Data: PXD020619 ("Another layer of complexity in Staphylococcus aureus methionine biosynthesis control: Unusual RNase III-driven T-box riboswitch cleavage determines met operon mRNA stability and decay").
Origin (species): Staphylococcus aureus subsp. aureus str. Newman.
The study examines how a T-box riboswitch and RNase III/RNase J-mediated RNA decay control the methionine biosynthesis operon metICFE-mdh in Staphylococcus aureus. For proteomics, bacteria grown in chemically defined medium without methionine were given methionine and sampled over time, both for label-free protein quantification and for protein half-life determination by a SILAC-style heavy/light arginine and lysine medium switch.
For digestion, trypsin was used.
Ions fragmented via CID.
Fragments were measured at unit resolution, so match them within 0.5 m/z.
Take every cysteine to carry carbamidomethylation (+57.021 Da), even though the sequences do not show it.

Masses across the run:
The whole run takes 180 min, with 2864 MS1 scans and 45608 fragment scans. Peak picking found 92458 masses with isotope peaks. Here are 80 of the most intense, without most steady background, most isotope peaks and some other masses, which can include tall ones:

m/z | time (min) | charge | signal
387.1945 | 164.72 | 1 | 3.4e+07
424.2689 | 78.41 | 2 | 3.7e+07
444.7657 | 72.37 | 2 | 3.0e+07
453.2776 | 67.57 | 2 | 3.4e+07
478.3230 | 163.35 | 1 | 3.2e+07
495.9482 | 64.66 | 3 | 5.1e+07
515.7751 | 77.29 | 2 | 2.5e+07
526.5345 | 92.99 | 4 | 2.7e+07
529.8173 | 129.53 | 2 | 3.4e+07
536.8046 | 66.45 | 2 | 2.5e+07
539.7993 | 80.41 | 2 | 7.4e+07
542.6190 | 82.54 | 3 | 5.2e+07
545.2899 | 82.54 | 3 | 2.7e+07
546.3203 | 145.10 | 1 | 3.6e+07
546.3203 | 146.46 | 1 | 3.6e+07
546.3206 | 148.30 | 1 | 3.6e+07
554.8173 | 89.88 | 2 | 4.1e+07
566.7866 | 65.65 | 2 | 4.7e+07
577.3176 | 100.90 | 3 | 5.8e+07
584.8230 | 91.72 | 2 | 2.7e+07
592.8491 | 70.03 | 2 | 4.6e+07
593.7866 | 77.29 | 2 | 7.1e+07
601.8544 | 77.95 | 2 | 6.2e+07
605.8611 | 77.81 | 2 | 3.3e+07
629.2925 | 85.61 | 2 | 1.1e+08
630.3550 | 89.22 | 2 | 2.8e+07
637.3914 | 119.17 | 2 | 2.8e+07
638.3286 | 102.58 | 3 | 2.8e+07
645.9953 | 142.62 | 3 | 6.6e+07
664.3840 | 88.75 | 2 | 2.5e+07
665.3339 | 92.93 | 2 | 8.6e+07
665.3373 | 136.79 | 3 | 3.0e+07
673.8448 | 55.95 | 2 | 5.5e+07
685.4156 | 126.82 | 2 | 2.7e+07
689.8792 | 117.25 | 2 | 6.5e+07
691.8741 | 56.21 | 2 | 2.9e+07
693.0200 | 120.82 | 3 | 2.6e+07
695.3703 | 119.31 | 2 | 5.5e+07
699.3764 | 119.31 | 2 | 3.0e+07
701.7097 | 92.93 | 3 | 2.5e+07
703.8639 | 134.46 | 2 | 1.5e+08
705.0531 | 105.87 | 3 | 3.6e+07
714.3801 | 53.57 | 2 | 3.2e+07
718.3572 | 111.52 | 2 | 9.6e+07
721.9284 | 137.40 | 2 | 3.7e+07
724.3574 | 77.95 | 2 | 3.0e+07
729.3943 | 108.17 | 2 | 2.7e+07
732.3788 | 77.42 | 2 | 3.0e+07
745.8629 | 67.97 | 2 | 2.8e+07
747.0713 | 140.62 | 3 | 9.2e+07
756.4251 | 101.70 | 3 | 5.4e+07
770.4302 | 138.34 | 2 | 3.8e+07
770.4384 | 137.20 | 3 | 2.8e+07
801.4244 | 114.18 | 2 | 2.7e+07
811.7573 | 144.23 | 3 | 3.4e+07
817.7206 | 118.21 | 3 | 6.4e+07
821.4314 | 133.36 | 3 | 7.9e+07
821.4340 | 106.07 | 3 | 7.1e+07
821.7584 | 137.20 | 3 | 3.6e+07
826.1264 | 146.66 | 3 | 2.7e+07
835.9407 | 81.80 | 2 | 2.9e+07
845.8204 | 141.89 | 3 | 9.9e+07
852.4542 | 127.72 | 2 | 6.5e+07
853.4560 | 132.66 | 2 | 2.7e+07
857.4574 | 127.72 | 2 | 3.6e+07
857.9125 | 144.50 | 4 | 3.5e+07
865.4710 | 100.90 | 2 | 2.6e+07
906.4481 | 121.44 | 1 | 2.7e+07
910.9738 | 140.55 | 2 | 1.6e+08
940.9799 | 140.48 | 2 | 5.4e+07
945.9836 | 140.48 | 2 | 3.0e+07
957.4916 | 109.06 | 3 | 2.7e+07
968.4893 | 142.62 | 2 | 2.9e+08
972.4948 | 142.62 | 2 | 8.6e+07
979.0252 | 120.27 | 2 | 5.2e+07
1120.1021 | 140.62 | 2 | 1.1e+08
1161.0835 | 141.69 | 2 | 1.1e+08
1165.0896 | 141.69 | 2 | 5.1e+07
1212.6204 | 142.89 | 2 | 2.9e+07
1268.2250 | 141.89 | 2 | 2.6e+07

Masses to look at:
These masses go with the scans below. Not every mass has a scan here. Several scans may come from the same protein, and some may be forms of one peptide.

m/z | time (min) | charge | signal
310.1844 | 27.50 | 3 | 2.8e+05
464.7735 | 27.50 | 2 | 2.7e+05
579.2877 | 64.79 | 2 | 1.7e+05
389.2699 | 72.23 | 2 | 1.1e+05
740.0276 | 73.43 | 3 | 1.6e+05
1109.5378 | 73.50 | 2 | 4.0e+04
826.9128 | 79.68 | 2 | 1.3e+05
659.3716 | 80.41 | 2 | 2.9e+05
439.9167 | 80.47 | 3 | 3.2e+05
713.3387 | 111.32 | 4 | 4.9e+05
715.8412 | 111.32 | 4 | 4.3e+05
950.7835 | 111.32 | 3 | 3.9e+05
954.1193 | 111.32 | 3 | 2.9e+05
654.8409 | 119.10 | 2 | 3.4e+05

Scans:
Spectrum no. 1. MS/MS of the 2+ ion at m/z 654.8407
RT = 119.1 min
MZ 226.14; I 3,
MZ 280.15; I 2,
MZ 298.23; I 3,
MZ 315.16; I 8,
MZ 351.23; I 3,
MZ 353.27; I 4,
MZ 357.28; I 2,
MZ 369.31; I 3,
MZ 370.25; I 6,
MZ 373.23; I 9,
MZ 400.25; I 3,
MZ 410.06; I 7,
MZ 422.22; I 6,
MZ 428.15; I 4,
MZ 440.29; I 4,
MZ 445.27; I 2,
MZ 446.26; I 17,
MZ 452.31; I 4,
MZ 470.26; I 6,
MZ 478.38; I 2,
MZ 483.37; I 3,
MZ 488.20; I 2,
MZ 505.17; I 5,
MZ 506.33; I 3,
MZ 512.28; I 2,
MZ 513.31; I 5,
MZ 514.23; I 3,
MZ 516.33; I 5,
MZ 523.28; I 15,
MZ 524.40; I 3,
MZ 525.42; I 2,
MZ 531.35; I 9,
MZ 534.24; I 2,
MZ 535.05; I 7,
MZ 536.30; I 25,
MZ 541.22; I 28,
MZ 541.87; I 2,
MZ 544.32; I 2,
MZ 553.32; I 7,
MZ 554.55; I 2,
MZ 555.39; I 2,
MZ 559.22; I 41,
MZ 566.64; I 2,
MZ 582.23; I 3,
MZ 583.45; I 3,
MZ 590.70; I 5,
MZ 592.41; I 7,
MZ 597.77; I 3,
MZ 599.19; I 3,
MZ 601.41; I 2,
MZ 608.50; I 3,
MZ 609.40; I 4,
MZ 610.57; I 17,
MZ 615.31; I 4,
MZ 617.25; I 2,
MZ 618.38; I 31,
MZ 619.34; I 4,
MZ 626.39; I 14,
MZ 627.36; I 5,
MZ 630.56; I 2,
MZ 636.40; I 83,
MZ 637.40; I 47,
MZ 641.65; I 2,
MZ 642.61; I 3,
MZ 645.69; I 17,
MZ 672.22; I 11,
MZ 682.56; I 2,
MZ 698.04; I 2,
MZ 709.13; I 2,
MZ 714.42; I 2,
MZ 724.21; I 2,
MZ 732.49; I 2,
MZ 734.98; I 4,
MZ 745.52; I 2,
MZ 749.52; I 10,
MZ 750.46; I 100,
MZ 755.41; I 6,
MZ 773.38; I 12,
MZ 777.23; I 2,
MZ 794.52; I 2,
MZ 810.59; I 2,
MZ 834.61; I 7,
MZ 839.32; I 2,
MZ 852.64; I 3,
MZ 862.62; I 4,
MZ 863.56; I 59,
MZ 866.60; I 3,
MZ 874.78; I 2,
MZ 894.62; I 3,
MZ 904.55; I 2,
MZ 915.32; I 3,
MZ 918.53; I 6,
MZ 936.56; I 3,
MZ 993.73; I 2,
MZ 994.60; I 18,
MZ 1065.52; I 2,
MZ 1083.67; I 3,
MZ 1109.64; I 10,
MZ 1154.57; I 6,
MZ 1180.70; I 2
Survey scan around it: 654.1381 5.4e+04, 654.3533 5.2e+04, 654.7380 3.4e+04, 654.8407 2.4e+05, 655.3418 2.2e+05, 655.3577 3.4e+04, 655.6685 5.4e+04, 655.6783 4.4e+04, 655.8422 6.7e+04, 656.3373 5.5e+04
First choice: AGADMIITYFAK(+8)
Conf.: 99%
Annotated peaks:
y2+ 226.14
b4+ 315.16
y3+ 373.23
b5-H2O+ 428.15
b5+ 446.26
a6+ 531.35
y4+ 536.30
b6-H2O+ 541.22
b6+ 559.22
y11-H2O++ 610.57
y5+ 637.40
precursor-H2O++ 645.69
b7+ 672.22
y6-H2O+ 732.49
y6+ 750.46
b8-H2O+ 755.41
b8+ 773.38
y7+ 863.56
b9-H2O+ 918.53
b9+ 936.56
y8+ 994.60
b10-H2O+ 1065.52
b10+ 1083.67
y9+ 1109.64
b11+ 1154.57
y10+ 1180.70

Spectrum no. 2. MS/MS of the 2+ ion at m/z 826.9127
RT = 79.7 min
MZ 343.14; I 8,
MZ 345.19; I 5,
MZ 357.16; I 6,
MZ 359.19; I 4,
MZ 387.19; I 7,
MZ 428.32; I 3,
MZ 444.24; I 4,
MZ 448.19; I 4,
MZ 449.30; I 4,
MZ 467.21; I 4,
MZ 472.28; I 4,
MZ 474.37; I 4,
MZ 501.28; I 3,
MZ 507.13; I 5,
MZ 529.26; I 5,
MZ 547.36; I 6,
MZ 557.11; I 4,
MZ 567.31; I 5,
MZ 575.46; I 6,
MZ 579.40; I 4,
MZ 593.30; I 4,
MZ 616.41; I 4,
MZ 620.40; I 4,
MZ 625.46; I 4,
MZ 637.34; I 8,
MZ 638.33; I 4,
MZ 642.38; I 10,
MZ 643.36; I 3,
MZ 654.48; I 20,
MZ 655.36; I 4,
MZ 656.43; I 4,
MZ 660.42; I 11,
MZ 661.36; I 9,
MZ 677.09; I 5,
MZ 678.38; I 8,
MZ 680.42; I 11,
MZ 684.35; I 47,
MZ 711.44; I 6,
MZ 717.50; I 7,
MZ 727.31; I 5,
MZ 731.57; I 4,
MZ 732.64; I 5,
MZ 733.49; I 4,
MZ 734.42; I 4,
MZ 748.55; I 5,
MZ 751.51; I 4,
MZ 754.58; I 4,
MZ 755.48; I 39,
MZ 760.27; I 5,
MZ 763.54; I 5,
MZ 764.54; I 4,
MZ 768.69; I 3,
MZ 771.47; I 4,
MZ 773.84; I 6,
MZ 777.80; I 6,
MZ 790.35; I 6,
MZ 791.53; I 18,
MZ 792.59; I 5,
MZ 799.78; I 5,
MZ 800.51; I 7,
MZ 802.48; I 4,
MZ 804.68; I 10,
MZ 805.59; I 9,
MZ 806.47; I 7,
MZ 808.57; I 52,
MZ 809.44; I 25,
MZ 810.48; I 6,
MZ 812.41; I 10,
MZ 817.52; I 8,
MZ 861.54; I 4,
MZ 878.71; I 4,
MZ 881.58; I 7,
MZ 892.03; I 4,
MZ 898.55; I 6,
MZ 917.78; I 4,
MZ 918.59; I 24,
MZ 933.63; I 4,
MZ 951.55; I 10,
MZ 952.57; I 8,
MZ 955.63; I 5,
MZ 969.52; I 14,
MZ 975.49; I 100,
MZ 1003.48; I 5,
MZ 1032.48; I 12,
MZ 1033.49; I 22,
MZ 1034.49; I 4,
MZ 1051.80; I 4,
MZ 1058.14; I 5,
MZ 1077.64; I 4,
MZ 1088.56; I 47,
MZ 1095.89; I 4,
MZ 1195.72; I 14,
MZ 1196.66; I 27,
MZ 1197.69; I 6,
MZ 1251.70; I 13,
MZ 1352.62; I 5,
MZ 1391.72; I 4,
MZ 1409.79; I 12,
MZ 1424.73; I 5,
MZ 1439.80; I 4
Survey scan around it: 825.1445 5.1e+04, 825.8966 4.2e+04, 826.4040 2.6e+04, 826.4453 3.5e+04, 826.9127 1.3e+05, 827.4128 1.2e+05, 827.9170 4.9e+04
First choice: VNSTYIGYAPIDDPK
Conf.: 99%
Annotated peaks:
y3+ 359.19
y4+ 474.37
b5-H2O+ 547.36
b6-H2O+ 660.42
b6+ 678.38
y6+ 684.35
b7-H2O+ 717.50
y7+ 755.48
b8+ 898.55
y8+ 918.59
b9-H2O+ 951.55
b9+ 969.52
y9+ 975.49
y10+ 1088.56
y11+ 1251.70
b13-H2O+ 1391.72
b13+ 1409.79
y13+ 1439.80

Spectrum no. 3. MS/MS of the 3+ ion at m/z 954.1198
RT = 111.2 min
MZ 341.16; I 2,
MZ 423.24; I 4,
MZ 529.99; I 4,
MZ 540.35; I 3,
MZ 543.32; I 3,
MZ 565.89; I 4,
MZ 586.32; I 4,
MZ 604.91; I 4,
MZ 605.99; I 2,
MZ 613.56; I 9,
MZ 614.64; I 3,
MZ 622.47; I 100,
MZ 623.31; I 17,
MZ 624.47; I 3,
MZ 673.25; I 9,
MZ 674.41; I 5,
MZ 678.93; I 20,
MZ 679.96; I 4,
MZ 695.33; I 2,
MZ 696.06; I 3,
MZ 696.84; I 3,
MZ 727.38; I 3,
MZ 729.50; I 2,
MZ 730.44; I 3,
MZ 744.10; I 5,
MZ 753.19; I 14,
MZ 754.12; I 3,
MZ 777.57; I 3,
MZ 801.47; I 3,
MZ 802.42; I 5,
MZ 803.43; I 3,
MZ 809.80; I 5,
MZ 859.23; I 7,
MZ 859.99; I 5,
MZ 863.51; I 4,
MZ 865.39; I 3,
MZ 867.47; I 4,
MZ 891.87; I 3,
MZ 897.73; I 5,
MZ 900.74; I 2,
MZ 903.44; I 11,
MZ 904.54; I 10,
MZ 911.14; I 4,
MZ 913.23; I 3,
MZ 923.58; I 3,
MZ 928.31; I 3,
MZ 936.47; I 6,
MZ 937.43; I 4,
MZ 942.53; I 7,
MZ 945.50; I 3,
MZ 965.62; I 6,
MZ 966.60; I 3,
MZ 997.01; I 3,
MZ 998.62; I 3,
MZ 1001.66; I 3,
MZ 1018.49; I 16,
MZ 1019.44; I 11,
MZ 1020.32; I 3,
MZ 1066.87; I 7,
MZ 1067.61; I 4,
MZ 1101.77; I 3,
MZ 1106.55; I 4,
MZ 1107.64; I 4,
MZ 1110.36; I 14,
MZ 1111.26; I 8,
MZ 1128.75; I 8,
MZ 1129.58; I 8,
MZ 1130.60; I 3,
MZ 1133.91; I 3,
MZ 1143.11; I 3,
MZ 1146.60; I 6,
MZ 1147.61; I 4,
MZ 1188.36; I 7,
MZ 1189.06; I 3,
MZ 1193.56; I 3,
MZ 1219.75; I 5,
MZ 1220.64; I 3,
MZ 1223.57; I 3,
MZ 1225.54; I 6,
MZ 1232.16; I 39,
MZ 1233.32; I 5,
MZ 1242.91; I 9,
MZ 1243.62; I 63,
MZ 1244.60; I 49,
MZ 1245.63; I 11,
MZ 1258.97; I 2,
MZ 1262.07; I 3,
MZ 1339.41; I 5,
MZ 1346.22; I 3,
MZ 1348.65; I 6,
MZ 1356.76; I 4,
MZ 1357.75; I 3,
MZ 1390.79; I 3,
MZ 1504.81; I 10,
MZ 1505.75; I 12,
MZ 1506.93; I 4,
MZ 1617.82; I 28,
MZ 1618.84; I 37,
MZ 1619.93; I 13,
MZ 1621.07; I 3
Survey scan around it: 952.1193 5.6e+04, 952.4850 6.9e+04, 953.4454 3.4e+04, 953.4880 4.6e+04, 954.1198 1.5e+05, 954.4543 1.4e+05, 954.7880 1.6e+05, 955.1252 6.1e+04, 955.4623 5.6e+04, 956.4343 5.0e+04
First choice: GLDISGVSHVYNFDIPQDTESYTHR(+10)
Conf.: 99%
Annotated peaks:
y3+ 423.24
b6+ 543.32
y4+ 586.32
y5+ 673.25
y5+ 13C 674.41
y11++ 678.93
b8+ 729.50
b14++ 753.19
y6+ 802.42
y7+ 903.44
b10+ 965.62
b10+ 13C 966.60
y8+ 1018.49
y8+ 13C 1019.44
y18++ 1110.36
y9+ 1146.60
y9+ 13C 1147.61
b22++ 1219.75
y10+ 1243.62
y10+ 13C 1244.60
y11+ 1356.76
y11+ 13C 1357.75
b14+ 1504.81
b14+ 13C 1505.75
b15+ 1617.82
y13+ 1618.84
y13+ 13C 1619.93

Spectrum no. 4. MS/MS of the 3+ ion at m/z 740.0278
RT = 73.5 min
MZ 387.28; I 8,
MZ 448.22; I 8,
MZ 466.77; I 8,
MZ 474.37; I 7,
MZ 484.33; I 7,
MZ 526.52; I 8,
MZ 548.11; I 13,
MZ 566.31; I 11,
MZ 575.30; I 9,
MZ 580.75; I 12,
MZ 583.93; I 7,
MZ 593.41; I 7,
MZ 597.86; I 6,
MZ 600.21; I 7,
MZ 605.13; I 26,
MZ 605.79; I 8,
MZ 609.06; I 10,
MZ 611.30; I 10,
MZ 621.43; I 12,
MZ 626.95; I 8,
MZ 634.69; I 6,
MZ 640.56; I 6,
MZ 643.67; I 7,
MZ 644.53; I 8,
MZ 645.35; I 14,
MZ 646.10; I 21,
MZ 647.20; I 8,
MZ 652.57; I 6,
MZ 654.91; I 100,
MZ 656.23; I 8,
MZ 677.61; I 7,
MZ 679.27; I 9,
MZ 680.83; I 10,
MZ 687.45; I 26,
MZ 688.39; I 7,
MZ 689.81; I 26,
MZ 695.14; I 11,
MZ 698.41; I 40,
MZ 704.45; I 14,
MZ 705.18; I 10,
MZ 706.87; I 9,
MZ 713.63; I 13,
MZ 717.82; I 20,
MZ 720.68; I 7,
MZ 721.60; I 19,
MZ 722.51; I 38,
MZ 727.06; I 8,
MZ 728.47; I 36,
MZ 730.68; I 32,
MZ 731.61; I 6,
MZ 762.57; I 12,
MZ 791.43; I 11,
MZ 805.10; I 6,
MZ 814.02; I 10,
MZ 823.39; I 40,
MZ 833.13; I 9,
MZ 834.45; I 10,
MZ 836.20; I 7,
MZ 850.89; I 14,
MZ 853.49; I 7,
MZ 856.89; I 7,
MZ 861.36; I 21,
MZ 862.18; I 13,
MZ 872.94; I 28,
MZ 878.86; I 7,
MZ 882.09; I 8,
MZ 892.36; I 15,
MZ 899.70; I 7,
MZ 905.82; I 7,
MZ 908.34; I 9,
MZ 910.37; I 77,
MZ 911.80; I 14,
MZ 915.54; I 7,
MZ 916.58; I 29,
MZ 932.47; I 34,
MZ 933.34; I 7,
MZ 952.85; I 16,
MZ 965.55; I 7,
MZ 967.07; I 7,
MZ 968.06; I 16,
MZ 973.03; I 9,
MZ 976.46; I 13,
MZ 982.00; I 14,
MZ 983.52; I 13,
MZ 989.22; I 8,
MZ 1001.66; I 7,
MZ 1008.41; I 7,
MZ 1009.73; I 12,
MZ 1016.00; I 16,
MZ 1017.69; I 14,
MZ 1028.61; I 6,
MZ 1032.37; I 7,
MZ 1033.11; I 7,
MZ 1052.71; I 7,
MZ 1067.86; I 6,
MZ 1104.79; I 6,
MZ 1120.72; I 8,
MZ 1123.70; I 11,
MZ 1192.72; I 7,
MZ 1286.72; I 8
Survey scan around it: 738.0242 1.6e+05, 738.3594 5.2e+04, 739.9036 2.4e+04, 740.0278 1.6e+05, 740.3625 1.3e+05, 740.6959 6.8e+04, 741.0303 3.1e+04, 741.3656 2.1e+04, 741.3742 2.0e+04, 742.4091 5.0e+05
First choice: NHTNVPVVAYNVSGEYSMTK(+8)
Conf.: 99%
Annotated peaks:
y3+ 387.28
b9++ 466.77
y4+ 474.37
b5+ 566.31
b6-H2O+ 645.35
b12++ 654.91
y12++ 679.27
b13++ 698.41
b14++ 727.06
b15++ 791.43
y7+ 823.39
b8+ 861.36
b8+ 13C 862.18
b16++ 872.94
y8-H2O+ 892.36
y8+ 910.37
b9-NH3+ 915.54
b17++ 916.58
b9+ 932.47
b18-H2O++ 973.03
b18++ 982.00
y19++ 1052.71
y11+ 1286.72

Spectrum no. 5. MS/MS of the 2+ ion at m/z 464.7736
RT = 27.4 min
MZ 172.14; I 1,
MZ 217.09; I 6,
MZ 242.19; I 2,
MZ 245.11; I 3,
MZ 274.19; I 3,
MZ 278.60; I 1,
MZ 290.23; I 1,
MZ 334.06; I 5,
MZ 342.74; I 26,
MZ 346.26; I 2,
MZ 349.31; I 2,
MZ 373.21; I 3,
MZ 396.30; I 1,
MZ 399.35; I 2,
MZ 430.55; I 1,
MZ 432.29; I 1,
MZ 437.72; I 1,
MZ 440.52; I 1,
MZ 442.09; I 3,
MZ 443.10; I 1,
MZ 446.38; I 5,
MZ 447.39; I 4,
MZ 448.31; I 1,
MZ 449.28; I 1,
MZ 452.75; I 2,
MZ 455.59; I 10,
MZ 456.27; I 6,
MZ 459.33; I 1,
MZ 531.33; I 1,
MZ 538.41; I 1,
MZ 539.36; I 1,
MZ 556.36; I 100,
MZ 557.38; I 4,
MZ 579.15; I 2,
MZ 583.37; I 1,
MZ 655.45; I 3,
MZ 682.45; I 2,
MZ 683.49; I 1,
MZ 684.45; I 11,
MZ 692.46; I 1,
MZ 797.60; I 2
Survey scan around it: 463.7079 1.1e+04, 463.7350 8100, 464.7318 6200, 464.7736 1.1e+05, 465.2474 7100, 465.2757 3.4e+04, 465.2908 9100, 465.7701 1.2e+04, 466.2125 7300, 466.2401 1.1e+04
First choice: MLKPIGNR
Conf.: 99%
Annotated peaks:
a2+ 217.09
b2+ 245.11
y6++ 342.74
b3+ 373.21
y7++ 399.35
precursor-H2O++ 455.59
y5+ 556.36
y5+ 13C 557.38
y6+ 684.45

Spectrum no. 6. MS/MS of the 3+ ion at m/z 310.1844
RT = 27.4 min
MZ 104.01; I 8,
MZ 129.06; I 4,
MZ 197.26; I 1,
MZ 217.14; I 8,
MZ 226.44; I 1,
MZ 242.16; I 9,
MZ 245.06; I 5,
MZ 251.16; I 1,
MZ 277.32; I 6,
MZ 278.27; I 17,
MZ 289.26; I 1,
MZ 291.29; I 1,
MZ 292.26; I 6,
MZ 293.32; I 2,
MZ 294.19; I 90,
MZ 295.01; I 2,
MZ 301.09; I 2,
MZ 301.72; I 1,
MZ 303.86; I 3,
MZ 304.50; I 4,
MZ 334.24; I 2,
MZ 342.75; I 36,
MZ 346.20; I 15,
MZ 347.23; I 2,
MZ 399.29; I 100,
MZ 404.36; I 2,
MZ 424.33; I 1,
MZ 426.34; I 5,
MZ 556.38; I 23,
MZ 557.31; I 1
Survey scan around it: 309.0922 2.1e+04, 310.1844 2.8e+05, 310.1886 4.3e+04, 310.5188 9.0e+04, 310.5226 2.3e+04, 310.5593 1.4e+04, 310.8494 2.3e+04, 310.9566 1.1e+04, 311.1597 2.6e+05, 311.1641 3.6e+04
Same neutral mass as scan 5, in a different charge state and at about the same time. Recurring here: scan 5's b2+, y5+, y6++ and y7++.
First choice: MLKPIGNR
Conf.: 99%
Annotated peaks:
a2+ 217.14
b2+ 245.06
b5++ 292.26
precursor-H2O+++ 304.50
y6++ 342.75
y3+ 346.20
y7++ 399.29
y5+ 556.38
y5+ 13C 557.31

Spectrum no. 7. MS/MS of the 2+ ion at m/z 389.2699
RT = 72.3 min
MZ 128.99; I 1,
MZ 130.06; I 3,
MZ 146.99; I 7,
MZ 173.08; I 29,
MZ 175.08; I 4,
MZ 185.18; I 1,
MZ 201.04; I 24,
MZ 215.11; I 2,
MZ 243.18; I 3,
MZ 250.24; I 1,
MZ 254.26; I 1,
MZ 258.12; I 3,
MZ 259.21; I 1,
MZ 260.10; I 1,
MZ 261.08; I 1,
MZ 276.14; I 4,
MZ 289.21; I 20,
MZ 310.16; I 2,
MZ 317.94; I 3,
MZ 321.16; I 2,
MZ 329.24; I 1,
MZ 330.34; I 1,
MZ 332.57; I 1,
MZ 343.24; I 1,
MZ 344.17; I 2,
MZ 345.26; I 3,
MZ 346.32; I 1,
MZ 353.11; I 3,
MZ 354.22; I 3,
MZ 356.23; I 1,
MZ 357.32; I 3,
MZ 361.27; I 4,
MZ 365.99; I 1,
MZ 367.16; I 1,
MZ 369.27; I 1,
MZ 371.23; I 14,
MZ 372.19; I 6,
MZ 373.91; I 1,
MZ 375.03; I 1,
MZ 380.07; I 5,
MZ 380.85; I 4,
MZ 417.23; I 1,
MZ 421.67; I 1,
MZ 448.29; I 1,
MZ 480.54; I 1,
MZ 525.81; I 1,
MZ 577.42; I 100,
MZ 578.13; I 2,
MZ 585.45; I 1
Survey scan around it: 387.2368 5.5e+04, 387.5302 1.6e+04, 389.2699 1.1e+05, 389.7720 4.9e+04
First choice: SLPLLVK(+8)
Conf.: 95%
Annotated peaks:
a2+ 173.08
b2+ 201.04
y5++ 289.21
y5+ 577.42

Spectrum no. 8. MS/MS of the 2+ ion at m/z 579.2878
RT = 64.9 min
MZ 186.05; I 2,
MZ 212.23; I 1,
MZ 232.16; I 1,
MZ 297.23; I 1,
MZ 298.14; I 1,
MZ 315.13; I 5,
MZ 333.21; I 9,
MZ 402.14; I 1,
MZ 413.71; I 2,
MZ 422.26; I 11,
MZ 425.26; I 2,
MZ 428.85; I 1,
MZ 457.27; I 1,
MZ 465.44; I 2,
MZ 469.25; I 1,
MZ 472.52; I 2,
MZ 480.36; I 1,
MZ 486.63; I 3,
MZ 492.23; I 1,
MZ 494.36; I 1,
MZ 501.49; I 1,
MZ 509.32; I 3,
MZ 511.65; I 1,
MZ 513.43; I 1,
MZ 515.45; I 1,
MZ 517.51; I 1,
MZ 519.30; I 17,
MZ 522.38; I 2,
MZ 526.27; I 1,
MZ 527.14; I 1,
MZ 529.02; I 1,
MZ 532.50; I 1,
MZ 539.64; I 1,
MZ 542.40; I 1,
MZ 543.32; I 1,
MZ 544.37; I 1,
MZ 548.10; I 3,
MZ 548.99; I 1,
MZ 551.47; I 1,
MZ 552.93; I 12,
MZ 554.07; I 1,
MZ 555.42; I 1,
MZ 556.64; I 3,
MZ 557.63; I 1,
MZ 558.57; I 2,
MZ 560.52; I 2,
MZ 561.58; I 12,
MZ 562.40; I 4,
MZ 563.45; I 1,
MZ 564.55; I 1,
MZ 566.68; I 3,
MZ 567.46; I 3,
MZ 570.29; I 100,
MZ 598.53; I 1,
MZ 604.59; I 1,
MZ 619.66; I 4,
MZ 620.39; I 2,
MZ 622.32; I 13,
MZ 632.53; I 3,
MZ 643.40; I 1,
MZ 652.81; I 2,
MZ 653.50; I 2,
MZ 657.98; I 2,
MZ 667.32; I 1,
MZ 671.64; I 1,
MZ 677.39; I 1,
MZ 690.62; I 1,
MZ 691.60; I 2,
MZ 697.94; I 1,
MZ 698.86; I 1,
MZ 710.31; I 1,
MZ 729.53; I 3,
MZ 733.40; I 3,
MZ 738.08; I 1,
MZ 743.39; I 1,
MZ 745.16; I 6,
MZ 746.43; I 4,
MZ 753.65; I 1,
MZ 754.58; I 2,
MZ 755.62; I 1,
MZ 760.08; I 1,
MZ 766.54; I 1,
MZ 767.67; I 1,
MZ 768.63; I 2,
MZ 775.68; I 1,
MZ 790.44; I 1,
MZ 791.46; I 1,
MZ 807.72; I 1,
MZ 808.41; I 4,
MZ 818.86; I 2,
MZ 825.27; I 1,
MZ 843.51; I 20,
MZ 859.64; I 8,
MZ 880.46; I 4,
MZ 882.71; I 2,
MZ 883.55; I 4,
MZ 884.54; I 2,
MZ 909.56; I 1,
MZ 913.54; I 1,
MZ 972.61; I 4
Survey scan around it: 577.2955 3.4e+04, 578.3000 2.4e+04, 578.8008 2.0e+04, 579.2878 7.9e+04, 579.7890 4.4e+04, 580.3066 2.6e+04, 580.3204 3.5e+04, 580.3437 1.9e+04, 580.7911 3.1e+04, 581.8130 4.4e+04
First choice: QGEPNLWTGR
Conf.: 99%
Annotated peaks:
b3+ 315.13
y3+ 333.21
y7++ 422.26
b5-NH3+ 509.32
y4+ 519.30
precursor-H2O++ 570.29
b6-NH3+ 622.32
y5+ 632.53
y6+ 746.43
b7-NH3+ 808.41
y7+ 843.51
y8+ 972.61

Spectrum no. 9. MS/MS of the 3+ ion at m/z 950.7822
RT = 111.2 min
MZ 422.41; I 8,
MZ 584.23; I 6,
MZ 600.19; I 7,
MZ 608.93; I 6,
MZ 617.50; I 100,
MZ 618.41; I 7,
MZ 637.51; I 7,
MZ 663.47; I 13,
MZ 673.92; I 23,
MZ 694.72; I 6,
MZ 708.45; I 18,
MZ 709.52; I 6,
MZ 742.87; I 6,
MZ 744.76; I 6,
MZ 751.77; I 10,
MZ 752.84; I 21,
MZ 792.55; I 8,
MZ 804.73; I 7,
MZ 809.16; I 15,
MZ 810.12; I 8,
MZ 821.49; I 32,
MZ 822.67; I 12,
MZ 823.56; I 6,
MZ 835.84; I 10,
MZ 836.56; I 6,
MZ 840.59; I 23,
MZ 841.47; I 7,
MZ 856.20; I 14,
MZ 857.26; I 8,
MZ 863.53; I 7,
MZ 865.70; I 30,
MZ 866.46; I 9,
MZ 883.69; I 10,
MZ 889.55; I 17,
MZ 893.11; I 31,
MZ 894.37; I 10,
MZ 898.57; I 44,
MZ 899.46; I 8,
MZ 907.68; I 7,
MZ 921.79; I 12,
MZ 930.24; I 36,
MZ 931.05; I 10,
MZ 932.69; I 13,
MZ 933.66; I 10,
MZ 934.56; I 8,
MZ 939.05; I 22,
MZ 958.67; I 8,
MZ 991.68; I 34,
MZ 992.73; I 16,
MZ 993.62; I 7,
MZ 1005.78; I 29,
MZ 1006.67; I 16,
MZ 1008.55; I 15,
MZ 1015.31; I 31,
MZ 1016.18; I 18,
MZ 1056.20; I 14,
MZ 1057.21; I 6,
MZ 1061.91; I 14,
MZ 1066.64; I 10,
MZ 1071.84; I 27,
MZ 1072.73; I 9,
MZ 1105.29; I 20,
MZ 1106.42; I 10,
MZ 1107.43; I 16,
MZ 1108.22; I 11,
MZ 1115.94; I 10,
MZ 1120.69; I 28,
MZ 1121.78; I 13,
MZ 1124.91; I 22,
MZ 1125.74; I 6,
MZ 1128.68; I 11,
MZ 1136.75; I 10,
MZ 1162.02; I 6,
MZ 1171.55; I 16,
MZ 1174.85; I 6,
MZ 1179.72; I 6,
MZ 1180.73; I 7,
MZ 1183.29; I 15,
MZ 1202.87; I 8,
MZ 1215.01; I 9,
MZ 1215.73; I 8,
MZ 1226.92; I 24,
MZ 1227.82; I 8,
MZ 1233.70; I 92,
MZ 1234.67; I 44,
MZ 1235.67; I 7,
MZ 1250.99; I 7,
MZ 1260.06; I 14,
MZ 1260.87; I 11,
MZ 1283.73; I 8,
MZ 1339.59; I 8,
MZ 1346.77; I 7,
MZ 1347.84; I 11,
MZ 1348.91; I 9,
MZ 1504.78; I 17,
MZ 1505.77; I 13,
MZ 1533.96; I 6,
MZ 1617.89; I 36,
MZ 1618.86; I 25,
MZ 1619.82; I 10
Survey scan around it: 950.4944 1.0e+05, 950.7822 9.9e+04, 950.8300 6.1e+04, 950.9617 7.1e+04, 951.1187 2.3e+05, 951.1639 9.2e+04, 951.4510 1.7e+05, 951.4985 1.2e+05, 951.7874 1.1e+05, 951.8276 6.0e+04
Against scan 3, this peptide measures about 10.01 Da lighter. Shared peaks include scan 3's b14+, b14++ and b15+. Moved by the same mass: that scan's y5+ to 663.47, y6+ to 792.55, y8+ to 1008.55, y9+ to 1136.75, y10+ to 1233.70.
First choice: GLDISGVSHVYNFDIPQDTESYTHR
Conf.: 99%
Annotated peaks:
y10++ 617.50
y5+ 663.47
y11++ 673.92
b14++ 752.84
y6+ 792.55
b24+++ 893.11
y23+++ 894.37
y8+ 1008.55
y17++ 1061.91
y18++ 1105.29
b11+ 1128.68
y9+ 1136.75
y20++ 1183.29
y10-H2O+ 1215.73
y21++ 1226.92
y10+ 1233.70
y10+ 13C 1234.67
y11+ 1346.77
b14+ 1504.78
b14+ 13C 1505.77
b15+ 1617.89
b15+ 13C 1618.86

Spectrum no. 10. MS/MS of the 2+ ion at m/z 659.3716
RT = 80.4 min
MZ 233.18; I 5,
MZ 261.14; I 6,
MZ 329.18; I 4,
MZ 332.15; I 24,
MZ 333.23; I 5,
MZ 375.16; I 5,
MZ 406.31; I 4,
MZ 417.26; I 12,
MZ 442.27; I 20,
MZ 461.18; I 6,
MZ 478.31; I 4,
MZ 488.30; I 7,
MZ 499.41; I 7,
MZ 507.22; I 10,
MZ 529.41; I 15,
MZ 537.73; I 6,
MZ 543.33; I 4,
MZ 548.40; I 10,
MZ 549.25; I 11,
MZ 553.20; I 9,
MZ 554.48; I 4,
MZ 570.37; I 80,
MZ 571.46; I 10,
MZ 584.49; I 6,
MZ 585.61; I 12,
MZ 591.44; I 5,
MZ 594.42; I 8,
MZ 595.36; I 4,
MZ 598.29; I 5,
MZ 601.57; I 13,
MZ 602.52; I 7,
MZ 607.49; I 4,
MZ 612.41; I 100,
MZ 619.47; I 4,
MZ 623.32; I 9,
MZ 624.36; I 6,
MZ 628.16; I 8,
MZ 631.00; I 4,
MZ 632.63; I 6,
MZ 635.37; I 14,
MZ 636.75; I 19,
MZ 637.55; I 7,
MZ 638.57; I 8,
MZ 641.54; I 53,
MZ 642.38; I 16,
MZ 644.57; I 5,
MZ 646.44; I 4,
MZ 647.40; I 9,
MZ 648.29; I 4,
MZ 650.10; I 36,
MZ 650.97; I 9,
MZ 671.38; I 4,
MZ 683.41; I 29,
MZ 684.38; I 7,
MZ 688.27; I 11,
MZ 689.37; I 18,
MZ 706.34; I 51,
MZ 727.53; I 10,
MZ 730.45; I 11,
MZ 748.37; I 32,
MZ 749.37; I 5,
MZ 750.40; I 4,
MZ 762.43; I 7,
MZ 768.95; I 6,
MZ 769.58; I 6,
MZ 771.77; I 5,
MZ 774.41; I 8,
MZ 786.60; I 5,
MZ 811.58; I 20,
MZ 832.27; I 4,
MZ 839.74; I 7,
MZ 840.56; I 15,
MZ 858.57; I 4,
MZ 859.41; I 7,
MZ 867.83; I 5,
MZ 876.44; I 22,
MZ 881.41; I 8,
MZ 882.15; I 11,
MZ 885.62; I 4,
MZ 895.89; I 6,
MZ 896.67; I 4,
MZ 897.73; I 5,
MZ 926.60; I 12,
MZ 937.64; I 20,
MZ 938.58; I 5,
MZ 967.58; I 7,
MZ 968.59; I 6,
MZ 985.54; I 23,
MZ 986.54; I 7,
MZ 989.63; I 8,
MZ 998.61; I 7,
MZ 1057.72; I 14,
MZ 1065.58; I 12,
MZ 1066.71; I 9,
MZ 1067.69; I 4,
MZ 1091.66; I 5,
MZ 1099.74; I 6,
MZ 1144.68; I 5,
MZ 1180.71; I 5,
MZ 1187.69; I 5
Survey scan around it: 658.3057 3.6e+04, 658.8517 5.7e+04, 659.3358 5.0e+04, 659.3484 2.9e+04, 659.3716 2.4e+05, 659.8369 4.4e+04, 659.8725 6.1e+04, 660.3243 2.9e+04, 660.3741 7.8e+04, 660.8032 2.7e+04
First choice: FIMDKIPAVQR
Conf.: 99%
Annotated peaks:
a2+ 233.18
b2+ 261.14
y7++ 406.31
b4+ 507.22
y9++ 529.41
y5+ 570.37
y5+ 13C 571.46
b5+ 635.37
precursor-H2O++ 650.10
y6+ 683.41
y6+ 13C 684.38
b6-H2O+ 730.45
b6+ 748.37
b6+ 13C 749.37
y7+ 811.58
y8+ 926.60
b9-NH3+ 998.61
y9+ 1057.72

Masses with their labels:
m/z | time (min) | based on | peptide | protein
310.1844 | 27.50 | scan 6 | MLKPIGNR | groES
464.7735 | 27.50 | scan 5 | MLKPIGNR | groES
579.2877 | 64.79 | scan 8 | QGEPNLWTGR | hutG
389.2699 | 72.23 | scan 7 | SLPLLVK(+8) | hemB
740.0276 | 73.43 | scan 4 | NHTNVPVVAYNVSGEYSMTK(+8) | hemB
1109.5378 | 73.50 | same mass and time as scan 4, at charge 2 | NHTNVPVVAYNVSGEYSMTK(+8) | hemB
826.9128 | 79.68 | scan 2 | VNSTYIGYAPIDDPK | pbpC
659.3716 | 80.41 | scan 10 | FIMDKIPAVQR | cshA
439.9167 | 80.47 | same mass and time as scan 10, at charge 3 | FIMDKIPAVQR | cshA
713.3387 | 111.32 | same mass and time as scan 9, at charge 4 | GLDISGVSHVYNFDIPQDTESYTHR | cshA
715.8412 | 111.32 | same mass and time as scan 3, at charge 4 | GLDISGVSHVYNFDIPQDTESYTHR(+10) | cshA
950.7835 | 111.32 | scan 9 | GLDISGVSHVYNFDIPQDTESYTHR | cshA
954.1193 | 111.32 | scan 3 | GLDISGVSHVYNFDIPQDTESYTHR(+10) | cshA
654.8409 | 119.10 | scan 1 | AGADMIITYFAK(+8) | hemB

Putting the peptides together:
- Scans 1, 4 and 7: 3 peptides of Delta-aminolevulinic acid dehydratase (hemB, P64333). These scans cover residues 143-149, 262-281 and 305-316 of its 324 residues.
- Scans 3, 9 and 10: 2 peptides of DEAD-box ATP-dependent RNA helicase CshA (cshA, Q99SH6). These scans cover residues 166-176 and 303-327 of its 506 residues.